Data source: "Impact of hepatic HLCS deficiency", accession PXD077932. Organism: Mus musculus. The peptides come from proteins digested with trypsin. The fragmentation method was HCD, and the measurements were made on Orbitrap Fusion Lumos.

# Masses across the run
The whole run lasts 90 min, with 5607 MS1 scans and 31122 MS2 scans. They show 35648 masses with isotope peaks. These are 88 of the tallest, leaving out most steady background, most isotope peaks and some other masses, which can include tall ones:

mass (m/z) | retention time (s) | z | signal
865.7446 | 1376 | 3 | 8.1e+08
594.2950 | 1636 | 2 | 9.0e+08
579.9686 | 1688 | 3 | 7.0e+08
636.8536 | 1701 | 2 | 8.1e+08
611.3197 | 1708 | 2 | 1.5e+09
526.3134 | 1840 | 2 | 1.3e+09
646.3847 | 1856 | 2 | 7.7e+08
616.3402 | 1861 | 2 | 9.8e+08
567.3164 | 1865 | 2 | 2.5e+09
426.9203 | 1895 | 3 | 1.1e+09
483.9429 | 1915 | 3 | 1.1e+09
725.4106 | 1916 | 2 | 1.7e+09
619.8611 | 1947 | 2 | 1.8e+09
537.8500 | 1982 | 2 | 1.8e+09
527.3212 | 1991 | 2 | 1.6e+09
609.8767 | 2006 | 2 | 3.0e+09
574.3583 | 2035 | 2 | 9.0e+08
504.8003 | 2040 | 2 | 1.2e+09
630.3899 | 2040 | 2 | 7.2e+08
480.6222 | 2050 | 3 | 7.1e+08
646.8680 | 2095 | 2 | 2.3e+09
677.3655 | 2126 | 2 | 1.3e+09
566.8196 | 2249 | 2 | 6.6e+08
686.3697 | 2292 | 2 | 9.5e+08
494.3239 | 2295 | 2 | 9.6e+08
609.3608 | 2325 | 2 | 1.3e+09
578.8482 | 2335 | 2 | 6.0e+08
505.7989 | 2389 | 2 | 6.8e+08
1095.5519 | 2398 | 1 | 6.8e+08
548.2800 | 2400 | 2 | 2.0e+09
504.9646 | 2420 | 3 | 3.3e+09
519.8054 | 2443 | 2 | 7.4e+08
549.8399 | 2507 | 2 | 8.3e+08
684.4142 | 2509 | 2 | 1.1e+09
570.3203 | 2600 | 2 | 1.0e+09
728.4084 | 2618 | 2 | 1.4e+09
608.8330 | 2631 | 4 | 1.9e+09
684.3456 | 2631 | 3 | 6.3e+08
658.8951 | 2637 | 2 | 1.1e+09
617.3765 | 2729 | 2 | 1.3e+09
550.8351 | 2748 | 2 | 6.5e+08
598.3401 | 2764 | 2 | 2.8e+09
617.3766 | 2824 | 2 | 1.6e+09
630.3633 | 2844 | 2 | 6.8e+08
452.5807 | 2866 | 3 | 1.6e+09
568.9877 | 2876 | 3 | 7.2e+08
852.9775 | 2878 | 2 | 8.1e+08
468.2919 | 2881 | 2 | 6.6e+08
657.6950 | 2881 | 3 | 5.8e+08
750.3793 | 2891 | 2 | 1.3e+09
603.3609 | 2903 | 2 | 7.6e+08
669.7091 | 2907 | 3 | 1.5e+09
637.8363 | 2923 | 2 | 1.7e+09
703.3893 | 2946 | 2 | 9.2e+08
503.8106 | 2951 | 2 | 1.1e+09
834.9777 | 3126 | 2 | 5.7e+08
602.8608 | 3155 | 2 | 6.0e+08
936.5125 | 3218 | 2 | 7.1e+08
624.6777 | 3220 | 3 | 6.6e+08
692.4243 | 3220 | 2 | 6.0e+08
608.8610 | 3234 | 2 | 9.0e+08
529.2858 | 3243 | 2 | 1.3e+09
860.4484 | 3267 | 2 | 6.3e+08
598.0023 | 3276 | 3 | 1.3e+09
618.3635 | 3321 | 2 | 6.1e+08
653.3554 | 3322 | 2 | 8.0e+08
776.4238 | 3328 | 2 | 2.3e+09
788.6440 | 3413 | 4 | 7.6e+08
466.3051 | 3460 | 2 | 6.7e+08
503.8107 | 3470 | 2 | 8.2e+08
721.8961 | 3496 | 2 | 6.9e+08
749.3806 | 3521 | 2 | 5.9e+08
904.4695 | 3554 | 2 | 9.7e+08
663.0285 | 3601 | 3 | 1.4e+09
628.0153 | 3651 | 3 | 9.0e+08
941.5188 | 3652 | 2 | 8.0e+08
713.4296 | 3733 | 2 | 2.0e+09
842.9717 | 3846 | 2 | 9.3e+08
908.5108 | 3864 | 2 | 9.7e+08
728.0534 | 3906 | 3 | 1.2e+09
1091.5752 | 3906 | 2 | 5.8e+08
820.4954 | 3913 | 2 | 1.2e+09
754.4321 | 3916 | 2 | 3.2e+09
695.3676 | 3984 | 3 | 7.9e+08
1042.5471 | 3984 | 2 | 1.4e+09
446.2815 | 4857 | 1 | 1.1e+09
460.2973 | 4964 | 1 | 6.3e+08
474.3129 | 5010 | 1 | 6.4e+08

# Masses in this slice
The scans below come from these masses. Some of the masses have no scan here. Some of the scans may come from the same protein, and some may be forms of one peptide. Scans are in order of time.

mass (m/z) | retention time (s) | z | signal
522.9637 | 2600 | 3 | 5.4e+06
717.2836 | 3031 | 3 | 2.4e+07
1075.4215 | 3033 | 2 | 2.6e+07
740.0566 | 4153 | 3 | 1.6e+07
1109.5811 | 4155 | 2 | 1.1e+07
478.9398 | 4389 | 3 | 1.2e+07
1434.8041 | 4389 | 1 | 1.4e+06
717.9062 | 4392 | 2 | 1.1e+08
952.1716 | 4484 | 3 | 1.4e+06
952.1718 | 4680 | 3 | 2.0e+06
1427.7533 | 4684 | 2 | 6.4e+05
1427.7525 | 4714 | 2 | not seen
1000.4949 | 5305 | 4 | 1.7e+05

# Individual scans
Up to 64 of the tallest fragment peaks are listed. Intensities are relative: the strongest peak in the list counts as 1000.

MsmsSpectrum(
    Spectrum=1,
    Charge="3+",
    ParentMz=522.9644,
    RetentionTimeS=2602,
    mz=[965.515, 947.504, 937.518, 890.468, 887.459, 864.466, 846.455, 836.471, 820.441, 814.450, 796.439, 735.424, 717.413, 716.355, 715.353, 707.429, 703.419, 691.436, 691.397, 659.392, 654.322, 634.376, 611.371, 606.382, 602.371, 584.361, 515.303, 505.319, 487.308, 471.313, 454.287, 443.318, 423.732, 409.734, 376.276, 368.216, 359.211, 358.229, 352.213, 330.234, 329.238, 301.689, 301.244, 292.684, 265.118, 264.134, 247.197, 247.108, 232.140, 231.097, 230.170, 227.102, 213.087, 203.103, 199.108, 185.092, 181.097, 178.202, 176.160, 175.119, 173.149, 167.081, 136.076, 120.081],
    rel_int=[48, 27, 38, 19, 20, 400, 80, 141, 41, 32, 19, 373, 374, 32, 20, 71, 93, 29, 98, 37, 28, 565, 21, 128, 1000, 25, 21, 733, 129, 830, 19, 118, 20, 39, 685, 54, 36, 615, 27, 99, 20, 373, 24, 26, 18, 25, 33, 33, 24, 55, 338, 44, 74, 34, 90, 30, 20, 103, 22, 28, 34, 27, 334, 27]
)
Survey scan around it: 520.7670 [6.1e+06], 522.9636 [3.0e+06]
Assigned peaks: y_1 +K(tmt) = 376.276 | y_2 +E = 505.319 | y_3 +P = 602.371 | y_3++ = 301.689 | y_4 +T = 703.419 | y_4++ = 352.213 | b_1 +(tmt)-Q = 358.229 | b_2 +L = 471.313 | b_3 +Y = 634.376 | b_4 +T = 735.424 | b_5 +E = 864.466 | b_6 +T = 965.515 | y_2-H2O = 487.308 | y_3-H2O = 584.361 | y_3-H2O++ = 292.684 | y_5-H2O = 814.450 | b_2-NH3 = 454.287 | b_4-H2O = 717.413 | b_5-H2O = 846.455 | b_6-H2O = 947.504 | a_1 = 330.234 | a_2 = 443.318 | a_3 = 606.382 | a_4 = 707.429 | a_5 = 836.471 | a_6 = 937.518 | internal TP-H2O = 181.097 | internal TP = 199.108 | internal TE-CO = 203.103 | internal TE-H2O = 213.087 | internal PE = 227.102 | internal TE = 231.097 | internal YT-H2O = 247.108 | internal YT = 265.118 | imm. Y = 136.076 | whole tag = 230.170
ID: (tmt)-QLYTETPEK(tmt) - firm
From: Murinoglobulin-1 (Mug1, P28665) (or a close relative)

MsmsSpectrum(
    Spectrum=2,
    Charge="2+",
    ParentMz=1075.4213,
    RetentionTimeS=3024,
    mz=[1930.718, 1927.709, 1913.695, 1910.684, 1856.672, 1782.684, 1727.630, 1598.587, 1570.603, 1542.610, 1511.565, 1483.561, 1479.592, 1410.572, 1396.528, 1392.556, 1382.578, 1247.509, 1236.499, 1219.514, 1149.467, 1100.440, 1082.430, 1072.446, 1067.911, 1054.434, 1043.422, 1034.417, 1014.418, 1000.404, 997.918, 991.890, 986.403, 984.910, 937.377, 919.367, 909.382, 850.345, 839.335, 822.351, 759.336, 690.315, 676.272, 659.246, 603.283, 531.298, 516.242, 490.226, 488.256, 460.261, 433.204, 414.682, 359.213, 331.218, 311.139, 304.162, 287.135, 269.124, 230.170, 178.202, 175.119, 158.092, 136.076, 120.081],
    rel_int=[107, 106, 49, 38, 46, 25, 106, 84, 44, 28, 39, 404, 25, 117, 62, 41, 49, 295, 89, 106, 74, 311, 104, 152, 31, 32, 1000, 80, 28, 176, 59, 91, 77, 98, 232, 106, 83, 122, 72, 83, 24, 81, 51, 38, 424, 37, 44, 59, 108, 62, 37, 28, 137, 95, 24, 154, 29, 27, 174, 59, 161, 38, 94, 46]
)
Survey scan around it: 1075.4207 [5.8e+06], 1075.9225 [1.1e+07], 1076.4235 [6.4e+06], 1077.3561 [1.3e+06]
Assigned peaks: y_1 +R = 175.119 | y_2 +E = 304.162 | y_3 +E = 433.204 | b_1 +(tmt)-E = 359.213 | b_2 +E = 488.256 | b_3 +D = 603.283 | b_4 +S = 690.315 | b_5 +C(cam) = 850.345 | b_6 +S = 937.377 | b_7 +Y = 1100.440 | b_8 +F = 1247.509 | b_9 +Y = 1410.572 | b_10 +C(cam) = 1570.603 | y_1-NH3 = 158.092 | y_2-NH3 = 287.135 | y_4-CH4SO = 516.242 | y_5-CH4SO = 676.272 | y_6-CH4SO = 839.335 | y_7-CH4SO = 986.403 | y_8-CH4SO = 1149.467 | y_9-CH4SO = 1236.499 | y_10-CH4SO = 1396.528 | y_11-CH4SO = 1483.561 | y_12-CH4SO = 1598.587 | y_13-CH4SO = 1727.630 | b_6-H2O = 919.367 | b_7-H2O = 1082.430 | b_9-H2O = 1392.556 | b_12-CH4SO = 1782.684 | a_1 = 331.218 | a_2 = 460.261 | a_5 = 822.351 | a_6 = 909.382 | a_7 = 1072.446 | a_8 = 1219.514 | a_9 = 1382.578 | a_10 = 1542.610 | precursor-CH4SO++ = 1043.422 | internal YF = 311.139 | imm. F = 120.081 | imm. Y = 136.076 | whole tag = 230.170
ID: (tmt)-EEDSC(cam)SYFYC(cam)M(ox)EER - firm
From: Murinoglobulin-1 (Mug1, P28665)

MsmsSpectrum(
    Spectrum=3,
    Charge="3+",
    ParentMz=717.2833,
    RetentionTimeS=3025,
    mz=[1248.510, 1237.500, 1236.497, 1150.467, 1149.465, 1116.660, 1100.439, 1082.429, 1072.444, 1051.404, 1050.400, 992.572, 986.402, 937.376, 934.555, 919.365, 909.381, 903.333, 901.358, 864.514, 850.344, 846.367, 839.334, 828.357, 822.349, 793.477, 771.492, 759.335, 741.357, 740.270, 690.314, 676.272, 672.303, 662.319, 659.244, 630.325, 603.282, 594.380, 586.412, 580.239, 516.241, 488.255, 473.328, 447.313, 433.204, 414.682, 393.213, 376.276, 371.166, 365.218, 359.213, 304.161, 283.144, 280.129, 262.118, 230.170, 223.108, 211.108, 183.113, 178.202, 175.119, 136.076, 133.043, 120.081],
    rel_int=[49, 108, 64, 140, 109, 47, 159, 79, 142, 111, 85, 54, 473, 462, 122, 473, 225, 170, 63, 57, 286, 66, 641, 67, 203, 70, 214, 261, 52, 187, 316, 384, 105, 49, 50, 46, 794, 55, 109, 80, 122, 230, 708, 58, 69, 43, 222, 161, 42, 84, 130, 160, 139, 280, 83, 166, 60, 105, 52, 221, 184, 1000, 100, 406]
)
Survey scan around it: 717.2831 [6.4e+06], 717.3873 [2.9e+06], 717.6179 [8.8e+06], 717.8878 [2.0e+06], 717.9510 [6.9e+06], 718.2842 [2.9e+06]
The same neutral mass as scan 2, in a different charge state and at about the same time. The peaks in common include scan 2's b_3, b_4, b_5, b_6, b_7, y_1, y_2 and y_3.
Assigned peaks: y_1 +R = 175.119 | y_2 +E = 304.161 | y_3 +E = 433.204 | y_4 +M(ox) = 580.239 | y_5 +C(cam) = 740.270 | y_6 +Y = 903.333 | y_7 +F = 1050.400 | b_1 +(tmt)-E = 359.213 | b_2 +E = 488.255 | b_3 +D = 603.282 | b_4 +S = 690.314 | b_5 +C(cam) = 850.344 | b_6 +S = 937.376 | b_7 +Y = 1100.439 | y_4-CH4SO = 516.241 | y_5-CH4SO = 676.272 | y_6-CH4SO = 839.334 | y_7-CH4SO = 986.402 | y_8-CH4SO = 1149.465 | y_9-CH4SO = 1236.497 | b_4-H2O = 672.303 | b_6-H2O = 919.365 | b_7-H2O = 1082.429 | a_4 = 662.319 | a_5 = 822.349 | a_6 = 909.381 | a_7 = 1072.444 | imm. F = 120.081 | imm. C(cam) = 133.043 | imm. Y = 136.076 | whole tag = 230.170 | y_7 M+1 = 1051.404 | y_8-CH4SO M+1 = 1150.467
ID: (tmt)-EEDSC(cam)SYFYC(cam)M(ox)EER - firm
From: Murinoglobulin-1 (Mug1, P28665)

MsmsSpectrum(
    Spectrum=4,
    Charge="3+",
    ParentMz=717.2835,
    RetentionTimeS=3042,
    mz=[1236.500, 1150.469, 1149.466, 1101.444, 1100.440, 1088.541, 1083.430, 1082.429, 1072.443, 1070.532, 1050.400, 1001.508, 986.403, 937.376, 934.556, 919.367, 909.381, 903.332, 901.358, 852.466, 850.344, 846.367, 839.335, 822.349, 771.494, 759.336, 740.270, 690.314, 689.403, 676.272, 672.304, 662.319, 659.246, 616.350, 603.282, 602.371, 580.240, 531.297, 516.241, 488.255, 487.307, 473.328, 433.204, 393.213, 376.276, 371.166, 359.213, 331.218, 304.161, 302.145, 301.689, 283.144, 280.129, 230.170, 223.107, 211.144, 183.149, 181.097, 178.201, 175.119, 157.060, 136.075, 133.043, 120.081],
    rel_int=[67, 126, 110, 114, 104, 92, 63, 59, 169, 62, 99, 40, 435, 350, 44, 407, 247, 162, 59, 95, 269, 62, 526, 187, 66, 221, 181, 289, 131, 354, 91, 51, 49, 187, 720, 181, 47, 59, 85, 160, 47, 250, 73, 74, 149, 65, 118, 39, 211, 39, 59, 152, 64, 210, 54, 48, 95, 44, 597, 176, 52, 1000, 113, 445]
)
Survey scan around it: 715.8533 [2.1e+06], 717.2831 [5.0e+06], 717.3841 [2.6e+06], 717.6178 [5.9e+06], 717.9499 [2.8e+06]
The same precursor as scan 3 and at about the same time. Recurring here: scan 3's b_7, y_1, y_2, y_3, y_4, y_5, y_6 and y_7.
Assigned peaks: y_1 +R = 175.119 | y_2 +E = 304.161 | y_3 +E = 433.204 | y_4 +M(ox) = 580.240 | y_5 +C(cam) = 740.270 | y_6 +Y = 903.332 | y_7 +F = 1050.400 | b_1 +(tmt)-E = 359.213 | b_2 +E = 488.255 | b_3 +D = 603.282 | b_4 +S = 690.314 | b_5 +C(cam) = 850.344 | b_6 +S = 937.376 | b_7 +Y = 1100.440 | y_4-CH4SO = 516.241 | y_5-CH4SO = 676.272 | y_6-CH4SO = 839.335 | y_7-CH4SO = 986.403 | y_8-CH4SO = 1149.466 | y_9-CH4SO = 1236.500 | b_4-H2O = 672.304 | b_6-H2O = 919.367 | b_7-H2O = 1082.429 | a_1 = 331.218 | a_4 = 662.319 | a_5 = 822.349 | a_6 = 909.381 | a_7 = 1072.443 | imm. F = 120.081 | imm. C(cam) = 133.043 | imm. Y = 136.075 | whole tag = 230.170 | b_7-H2O M+1 = 1083.430 | b_7 M+1 = 1101.444 | y_8-CH4SO M+1 = 1150.469
ID: (tmt)-EEDSC(cam)SYFYC(cam)M(ox)EER - firm
From: Murinoglobulin-1 (Mug1, P28665)

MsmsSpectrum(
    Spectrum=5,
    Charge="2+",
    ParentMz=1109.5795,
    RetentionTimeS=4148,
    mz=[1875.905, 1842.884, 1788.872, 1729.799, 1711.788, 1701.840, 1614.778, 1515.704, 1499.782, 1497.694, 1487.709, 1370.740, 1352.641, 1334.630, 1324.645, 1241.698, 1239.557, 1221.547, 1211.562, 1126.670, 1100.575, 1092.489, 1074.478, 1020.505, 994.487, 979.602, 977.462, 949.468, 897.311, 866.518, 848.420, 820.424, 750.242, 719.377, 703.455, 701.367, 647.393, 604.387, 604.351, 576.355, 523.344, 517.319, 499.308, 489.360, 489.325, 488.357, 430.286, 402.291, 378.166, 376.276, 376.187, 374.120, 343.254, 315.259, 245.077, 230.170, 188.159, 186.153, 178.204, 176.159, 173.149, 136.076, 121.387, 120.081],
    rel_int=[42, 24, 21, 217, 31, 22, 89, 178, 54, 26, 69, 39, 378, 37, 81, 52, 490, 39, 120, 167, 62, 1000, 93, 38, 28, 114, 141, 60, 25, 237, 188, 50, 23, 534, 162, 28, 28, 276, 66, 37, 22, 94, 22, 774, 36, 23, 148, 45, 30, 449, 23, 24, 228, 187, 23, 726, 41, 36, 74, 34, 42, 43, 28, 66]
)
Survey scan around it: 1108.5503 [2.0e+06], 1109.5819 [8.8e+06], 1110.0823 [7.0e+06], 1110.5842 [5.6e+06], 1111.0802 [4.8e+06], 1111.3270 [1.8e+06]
Assigned peaks: y_1 +K(tmt) = 376.276 | y_2 +I = 489.360 | y_3 +D = 604.387 | y_4 +V = 703.455 | y_5 +Y = 866.518 | y_6 +L = 979.602 | y_7 +F = 1126.670 | y_8 +D = 1241.698 | y_9 +E = 1370.740 | y_10 +E = 1499.782 | y_12 +SD = 1701.840 | y_13 +S = 1788.872 | y_14 +S = 1875.905 | b_1 +(tmt)-L = 343.254 | b_2 +S = 430.286 | b_3 +S = 517.319 | b_4 +S = 604.351 | b_5 +D = 719.377 | b_6 +E = 848.420 | b_7 +E = 977.462 | b_8 +D = 1092.489 | b_9 +F = 1239.557 | b_10 +L = 1352.641 | b_11 +Y = 1515.704 | b_12 +V = 1614.778 | b_13 +D = 1729.799 | b_14 +I = 1842.884 | b_3-H2O = 499.308 | b_5-H2O = 701.367 | b_8-H2O = 1074.478 | b_9-H2O = 1221.547 | b_10-H2O = 1334.630 | b_11-H2O = 1497.694 | b_13-H2O = 1711.788 | a_1 = 315.259 | a_2 = 402.291 | a_3 = 489.325 | a_4 = 576.355 | a_6 = 820.424 | a_7 = 949.468 | a_9 = 1211.562 | a_10 = 1324.645 | a_11 = 1487.709 | precursor-H2O++ = 1100.575 | internal DE = 245.077 | internal DEE = 374.120 | internal DFL = 376.187 | internal YVD = 378.166 | imm. F = 120.081 | imm. Y = 136.076 | whole tag = 230.170
ID: (tmt)-LSSSDEEDFLYVDIK(tmt) - firm
From: Murinoglobulin-1 (Mug1, P28665)

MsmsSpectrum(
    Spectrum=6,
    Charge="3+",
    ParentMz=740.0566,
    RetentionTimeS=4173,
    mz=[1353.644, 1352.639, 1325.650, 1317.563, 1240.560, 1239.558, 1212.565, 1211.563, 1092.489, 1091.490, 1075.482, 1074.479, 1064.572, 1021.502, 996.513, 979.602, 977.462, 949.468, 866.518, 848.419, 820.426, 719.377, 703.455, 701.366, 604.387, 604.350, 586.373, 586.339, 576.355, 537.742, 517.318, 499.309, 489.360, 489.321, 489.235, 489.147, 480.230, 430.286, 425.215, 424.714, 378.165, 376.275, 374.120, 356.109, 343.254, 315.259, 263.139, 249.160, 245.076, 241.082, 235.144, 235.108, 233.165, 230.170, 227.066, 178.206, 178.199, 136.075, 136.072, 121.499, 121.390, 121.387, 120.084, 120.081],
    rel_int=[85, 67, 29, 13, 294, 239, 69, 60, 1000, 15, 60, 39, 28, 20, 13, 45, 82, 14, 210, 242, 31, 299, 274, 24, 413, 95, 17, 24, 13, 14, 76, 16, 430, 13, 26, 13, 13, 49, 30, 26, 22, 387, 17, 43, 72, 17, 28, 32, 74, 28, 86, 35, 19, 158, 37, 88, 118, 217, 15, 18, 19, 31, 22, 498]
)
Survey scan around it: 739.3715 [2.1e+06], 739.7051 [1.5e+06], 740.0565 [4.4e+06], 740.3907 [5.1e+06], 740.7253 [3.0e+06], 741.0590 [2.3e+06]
Same neutral mass as scan 5, at another charge and at about the same time. The peaks in common include that scan's b_9, b_10, y_1, y_2, y_3, y_4, y_5 and y_6.
Assigned peaks: y_1 +K(tmt) = 376.275 | y_2 +I = 489.360 | y_3 +D = 604.387 | y_4 +V = 703.455 | y_5 +Y = 866.518 | y_6 +L = 979.602 | b_1 +(tmt)-L = 343.254 | b_2 +S = 430.286 | b_3 +S = 517.318 | b_4 +S = 604.350 | b_5 +D = 719.377 | b_6 +E = 848.419 | b_7 +E = 977.462 | b_8 +D = 1092.489 | b_9 +F = 1239.558 | b_10 +L = 1352.639 | y_3-H2O = 586.373 | b_3-H2O = 499.309 | b_4-H2O = 586.339 | b_5-H2O = 701.366 | b_8-H2O = 1074.479 | a_1 = 315.259 | a_3 = 489.321 | a_4 = 576.355 | a_6 = 820.426 | a_7 = 949.468 | a_9 = 1211.563 | internal DE-H2O = 227.066 | internal YV-CO = 235.144 | internal DE = 245.076 | internal YV = 263.139 | internal DEE-H2O = 356.109 | internal DEE = 374.120 | internal YVD = 378.165 | internal DEED = 489.147 | imm. F = 120.081 | imm. Y = 136.075 | whole tag = 230.170 | a_9 M+1 = 1212.565 | b_9 M+1 = 1240.560 | b_10 M+1 = 1353.644
ID: (tmt)-LSSSDEEDFLYVDIK(tmt) - firm
From: Murinoglobulin-1 (Mug1, P28665)

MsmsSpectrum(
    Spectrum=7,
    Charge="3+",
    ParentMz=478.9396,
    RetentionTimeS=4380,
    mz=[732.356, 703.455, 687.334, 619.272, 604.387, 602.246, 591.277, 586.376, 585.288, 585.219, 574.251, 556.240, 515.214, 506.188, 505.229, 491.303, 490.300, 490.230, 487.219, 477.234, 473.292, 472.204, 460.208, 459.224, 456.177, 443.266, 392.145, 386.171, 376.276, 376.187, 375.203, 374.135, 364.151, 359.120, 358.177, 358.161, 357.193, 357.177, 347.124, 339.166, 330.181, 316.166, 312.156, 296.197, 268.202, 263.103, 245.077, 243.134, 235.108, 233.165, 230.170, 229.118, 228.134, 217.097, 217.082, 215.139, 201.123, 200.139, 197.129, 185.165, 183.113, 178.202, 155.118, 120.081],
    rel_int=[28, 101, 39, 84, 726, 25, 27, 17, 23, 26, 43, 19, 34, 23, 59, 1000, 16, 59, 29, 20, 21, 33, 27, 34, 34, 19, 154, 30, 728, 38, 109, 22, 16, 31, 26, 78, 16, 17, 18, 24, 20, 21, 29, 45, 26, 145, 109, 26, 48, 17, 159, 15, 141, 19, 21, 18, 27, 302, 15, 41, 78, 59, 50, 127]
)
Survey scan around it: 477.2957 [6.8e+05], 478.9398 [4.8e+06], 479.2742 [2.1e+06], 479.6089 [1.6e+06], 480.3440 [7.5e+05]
Assigned peaks: y_1 +K(tmt) = 376.276 | y_2 +D = 491.303 | y_3 +L = 604.387 | y_4 +V = 703.455 | y_6++ +EL = 473.292 | b_2 +NL = 228.134 | b_3 +F = 375.203 | b_4 +D = 490.230 | b_5 +E = 619.272 | b_6 +L = 732.356 | y_3-H2O = 586.376 | b_3-H2O = 357.193 | b_3-NH3 = 358.177 | b_5-NH3 = 602.246 | a_2 = 200.139 | a_5 = 591.277 | internal LD-CO = 201.123 | internal EL-CO = 215.139 | internal DE-CO = 217.082 | internal LD = 229.118 | internal FD-CO = 235.108 | internal EL = 243.134 | internal DE = 245.077 | internal FD = 263.103 | internal DEL = 358.161 | internal FDE-H2O = 374.135 | internal LFD = 376.187 | internal FDE = 392.145 | internal LFDE = 505.229 | imm. F = 120.081 | whole tag = 230.170
ID: NLFDELVLDK(tmt) - firm
From: Murinoglobulin-1 (Mug1, P28665)

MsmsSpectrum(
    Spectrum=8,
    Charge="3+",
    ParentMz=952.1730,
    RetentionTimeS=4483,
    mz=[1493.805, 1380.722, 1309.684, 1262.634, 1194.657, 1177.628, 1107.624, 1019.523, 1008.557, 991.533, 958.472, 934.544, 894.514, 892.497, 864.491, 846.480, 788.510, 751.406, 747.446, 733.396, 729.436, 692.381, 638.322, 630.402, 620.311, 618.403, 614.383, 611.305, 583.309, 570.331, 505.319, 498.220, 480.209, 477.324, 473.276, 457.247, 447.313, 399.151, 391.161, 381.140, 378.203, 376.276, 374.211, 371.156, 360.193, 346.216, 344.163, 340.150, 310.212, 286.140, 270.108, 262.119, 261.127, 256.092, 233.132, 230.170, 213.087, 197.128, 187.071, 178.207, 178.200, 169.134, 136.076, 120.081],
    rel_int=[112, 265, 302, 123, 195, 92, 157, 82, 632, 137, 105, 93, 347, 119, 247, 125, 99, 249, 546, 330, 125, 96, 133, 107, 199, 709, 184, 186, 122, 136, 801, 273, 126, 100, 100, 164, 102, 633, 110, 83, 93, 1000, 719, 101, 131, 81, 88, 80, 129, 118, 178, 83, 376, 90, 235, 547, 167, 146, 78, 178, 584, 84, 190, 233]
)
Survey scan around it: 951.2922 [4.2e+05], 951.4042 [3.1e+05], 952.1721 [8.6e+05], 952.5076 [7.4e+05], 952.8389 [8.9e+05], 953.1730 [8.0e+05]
Assigned peaks: y_1 +K(tmt) = 376.276 | y_2 +E = 505.319 | y_3 +I = 618.403 | y_4 +E = 747.446 | y_5 +F = 894.514 | y_6 +N = 1008.557 | y_7 +V = 1107.624 | y_8 +S = 1194.657 | y_9 +D = 1309.684 | y_10 +A = 1380.722 | y_11 +I = 1493.805 | b_2 +M(ox)L = 261.127 | b_3 +I = 374.211 | b_5 +YT = 638.322 | b_6 +I = 751.406 | b_7 +L = 864.491 | b_11 = 1262.634 | y_4-H2O = 729.436 | y_6-NH3 = 991.533 | y_8-NH3 = 1177.628 | b_2-CH4SO = 197.128 | b_3-CH4SO = 310.212 | b_4-CH4SO = 473.276 | b_5-H2O = 620.311 | b_6-H2O = 733.396 | b_7-H2O = 846.480 | a_2 = 233.132 | a_3 = 346.216 | internal GE = 187.071 | internal PD = 213.087 | internal NF = 262.119 | internal PDG = 270.108 | internal GEV = 286.140 | internal IYT-H2O = 360.193 | internal IYT = 378.203 | internal NFE = 391.161 | internal PDGE = 399.151 | internal PDGEV = 498.220 | internal PDGEVI = 611.305 | imm. F = 120.081 | imm. Y = 136.076 | whole tag = 230.170
ID: M(ox)LIYTILPDGEVIADSVNFEIEK(tmt) - firm
From: Murinoglobulin-1 (Mug1, P28665) (or a close relative)

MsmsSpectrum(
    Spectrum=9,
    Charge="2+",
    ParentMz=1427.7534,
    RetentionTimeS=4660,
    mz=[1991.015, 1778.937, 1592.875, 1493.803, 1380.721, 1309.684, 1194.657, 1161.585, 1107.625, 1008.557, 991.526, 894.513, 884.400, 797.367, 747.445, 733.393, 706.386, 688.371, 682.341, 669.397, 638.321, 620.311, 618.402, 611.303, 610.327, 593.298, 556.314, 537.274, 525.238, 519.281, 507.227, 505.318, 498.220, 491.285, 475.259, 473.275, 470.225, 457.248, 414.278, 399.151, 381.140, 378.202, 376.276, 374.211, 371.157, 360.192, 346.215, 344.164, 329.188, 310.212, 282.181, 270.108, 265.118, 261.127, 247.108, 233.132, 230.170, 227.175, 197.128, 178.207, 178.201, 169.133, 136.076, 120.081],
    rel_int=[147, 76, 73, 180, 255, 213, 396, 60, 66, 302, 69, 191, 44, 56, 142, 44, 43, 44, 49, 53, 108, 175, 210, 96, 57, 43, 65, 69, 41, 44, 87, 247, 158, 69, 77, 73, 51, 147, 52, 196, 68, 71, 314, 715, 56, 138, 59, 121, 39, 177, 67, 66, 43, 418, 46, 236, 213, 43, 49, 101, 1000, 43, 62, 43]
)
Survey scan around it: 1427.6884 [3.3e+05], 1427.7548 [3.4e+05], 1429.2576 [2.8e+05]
Same neutral mass as scan 8, at another charge, but 3 min later. Recurring here: that scan's y_4, y_5, y_6, y_7, y_8, y_9, y_10 and y_11.
Assigned peaks: y_1 +K(tmt) = 376.276 | y_2 +E = 505.318 | y_3 +I = 618.402 | y_4 +E = 747.445 | y_5 +F = 894.513 | y_6 +N = 1008.557 | y_7 +V = 1107.625 | y_8 +S = 1194.657 | y_9 +D = 1309.684 | y_10 +A = 1380.721 | y_11 +I = 1493.803 | y_12 +V = 1592.875 | y_14 +GE = 1778.937 | y_16 +PD = 1991.015 | b_2 +M(ox)L = 261.127 | b_3 +I = 374.211 | b_4 +Y = 537.274 | b_5 +T = 638.321 | y_6-NH3 = 991.526 | b_2-CH4SO = 197.128 | b_3-CH4SO = 310.212 | b_4-CH4SO = 473.275 | b_5-H2O = 620.311 | b_6-H2O = 733.393 | a_2 = 233.132 | a_3 = 346.215 | a_5 = 610.327 | internal LI = 227.175 | internal YT-H2O = 247.108 | internal YT = 265.118 | internal PDG = 270.108 | internal IYT-H2O = 360.192 | internal IYT = 378.202 | internal PDGE = 399.151 | internal LIYT = 491.285 | internal PDGEV = 498.220 | internal PDGEVI = 611.303 | imm. F = 120.081 | imm. Y = 136.076 | whole tag = 230.170
ID: M(ox)LIYTILPDGEVIADSVNFEIEK(tmt) - firm
From: Murinoglobulin-1 (Mug1, P28665) (or a close relative)

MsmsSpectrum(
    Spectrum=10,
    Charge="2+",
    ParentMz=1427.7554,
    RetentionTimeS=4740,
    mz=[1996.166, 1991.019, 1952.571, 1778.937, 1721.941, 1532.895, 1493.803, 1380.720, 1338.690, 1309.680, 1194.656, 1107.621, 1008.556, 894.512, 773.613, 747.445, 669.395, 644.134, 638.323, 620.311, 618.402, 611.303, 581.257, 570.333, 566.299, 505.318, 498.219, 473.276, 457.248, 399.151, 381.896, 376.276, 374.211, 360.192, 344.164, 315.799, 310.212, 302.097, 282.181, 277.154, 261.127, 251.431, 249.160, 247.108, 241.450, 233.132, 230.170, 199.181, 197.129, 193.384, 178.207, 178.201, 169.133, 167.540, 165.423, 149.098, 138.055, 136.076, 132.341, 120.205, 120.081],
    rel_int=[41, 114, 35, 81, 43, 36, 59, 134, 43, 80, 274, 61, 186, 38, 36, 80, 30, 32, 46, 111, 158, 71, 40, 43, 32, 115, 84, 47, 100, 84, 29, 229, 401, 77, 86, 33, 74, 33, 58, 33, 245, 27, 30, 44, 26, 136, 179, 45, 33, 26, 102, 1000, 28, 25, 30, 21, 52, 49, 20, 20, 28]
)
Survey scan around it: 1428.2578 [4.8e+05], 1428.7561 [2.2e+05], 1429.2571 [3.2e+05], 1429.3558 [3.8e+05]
The same neutral mass as scan 8, in a different charge state, but 4 min later. Shared peaks include that scan's y_4, y_5, y_6, y_7, y_8, y_9, y_10 and y_11.
Assigned peaks: y_1 +K(tmt) = 376.276 | y_2 +E = 505.318 | y_3 +I = 618.402 | y_4 +E = 747.445 | y_5 +F = 894.512 | y_6 +N = 1008.556 | y_7 +V = 1107.621 | y_8 +S = 1194.656 | y_9 +D = 1309.680 | y_10 +A = 1380.720 | y_11 +I = 1493.803 | y_14 +GEV = 1778.937 | y_16 +PD = 1991.019 | b_2 +M(ox)L = 261.127 | b_3 +I = 374.211 | b_5 +YT = 638.323 | b_2-CH4SO = 197.129 | b_3-CH4SO = 310.212 | b_4-CH4SO = 473.276 | b_5-H2O = 620.311 | a_2 = 233.132 | internal IY-CO = 249.160 | internal IY = 277.154 | internal DGE = 302.097 | internal PDGE = 399.151 | internal PDGEV = 498.219 | internal PDGEVI = 611.303 | imm. F = 120.081 | imm. Y = 136.076 | whole tag = 230.170
ID: M(ox)LIYTILPDGEVIADSVNFEIEK(tmt) - firm
From: Murinoglobulin-1 (Mug1, P28665) (or a close relative)

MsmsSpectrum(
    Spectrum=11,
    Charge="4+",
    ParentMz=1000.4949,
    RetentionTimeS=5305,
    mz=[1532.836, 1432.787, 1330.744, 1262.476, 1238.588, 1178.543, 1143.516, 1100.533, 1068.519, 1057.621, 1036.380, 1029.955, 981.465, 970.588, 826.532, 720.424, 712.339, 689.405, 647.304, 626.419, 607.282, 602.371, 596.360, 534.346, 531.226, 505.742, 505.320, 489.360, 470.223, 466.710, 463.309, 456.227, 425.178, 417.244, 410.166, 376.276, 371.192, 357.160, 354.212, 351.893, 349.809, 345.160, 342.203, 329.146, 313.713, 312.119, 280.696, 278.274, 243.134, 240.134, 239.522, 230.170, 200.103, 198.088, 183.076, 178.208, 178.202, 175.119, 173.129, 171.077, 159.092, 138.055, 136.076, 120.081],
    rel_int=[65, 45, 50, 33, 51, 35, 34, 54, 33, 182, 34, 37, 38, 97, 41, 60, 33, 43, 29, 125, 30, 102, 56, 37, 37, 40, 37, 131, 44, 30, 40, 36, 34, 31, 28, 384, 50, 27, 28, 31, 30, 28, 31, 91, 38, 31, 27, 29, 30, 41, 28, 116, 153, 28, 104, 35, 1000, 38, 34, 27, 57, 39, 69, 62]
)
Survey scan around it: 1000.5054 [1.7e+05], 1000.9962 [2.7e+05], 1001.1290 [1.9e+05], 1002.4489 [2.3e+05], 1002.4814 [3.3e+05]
Assigned peaks: y_1 +K(tmt) = 376.276 | y_2 +I = 489.360 | y_3 +H = 626.419 | y_3++ = 313.713 | y_5 +SL = 826.532 | y_7 +GS = 970.588 | y_8 +S = 1057.621 | y_10 +C(cam)I = 1330.744 | y_12 +TT = 1532.836 | b_2 +AQ = 200.103 | b_3 +E = 329.146 | b_2-NH3 = 183.076 | b_3-NH3 = 312.119 | internal QEL = 371.192 | imm. F = 120.081 | imm. Y = 136.076 | whole tag = 230.170
ID: AQELSYTSATTTDQHGLAEFSIDTTC(cam)ISGSSLHIK(tmt) - good
From: Murinoglobulin-1 (Mug1, P28665)

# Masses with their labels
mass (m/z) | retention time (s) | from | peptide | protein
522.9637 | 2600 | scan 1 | (tmt)-QLYTETPEK(tmt) | Mug1 (or a close relative)
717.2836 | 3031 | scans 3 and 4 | (tmt)-EEDSC(cam)SYFYC(cam)M(ox)EER | Mug1
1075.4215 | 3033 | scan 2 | (tmt)-EEDSC(cam)SYFYC(cam)M(ox)EER | Mug1
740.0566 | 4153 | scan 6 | (tmt)-LSSSDEEDFLYVDIK(tmt) | Mug1
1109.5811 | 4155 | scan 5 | (tmt)-LSSSDEEDFLYVDIK(tmt) | Mug1
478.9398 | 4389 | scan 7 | NLFDELVLDK(tmt) | Mug1
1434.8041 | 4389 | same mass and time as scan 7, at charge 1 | NLFDELVLDK(tmt) | Mug1
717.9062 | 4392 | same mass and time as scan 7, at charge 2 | NLFDELVLDK(tmt) | Mug1
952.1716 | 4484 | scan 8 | M(ox)LIYTILPDGEVIADSVNFEIEK(tmt) | Mug1 (or a close relative)
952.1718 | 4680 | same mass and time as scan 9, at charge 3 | M(ox)LIYTILPDGEVIADSVNFEIEK(tmt) | Mug1 (or a close relative)
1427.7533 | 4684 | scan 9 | M(ox)LIYTILPDGEVIADSVNFEIEK(tmt) | Mug1 (or a close relative)
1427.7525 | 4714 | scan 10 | M(ox)LIYTILPDGEVIADSVNFEIEK(tmt) | Mug1 (or a close relative)
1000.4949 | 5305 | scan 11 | AQELSYTSATTTDQHGLAEFSIDTTC(cam)ISGSSLHIK(tmt) | Mug1

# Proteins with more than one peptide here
- Scans 1, 2, 3, 4, 5, 6, 7, 8, 9, 10 and 11: 6 peptides of Murinoglobulin-1 (Mug1, P28665). These scans cover residues 38-46, 72-81, 94-108, 378-412, 417-430 and 532-554 of its 1476 residues. 2 of the peptides could also come from a close relative.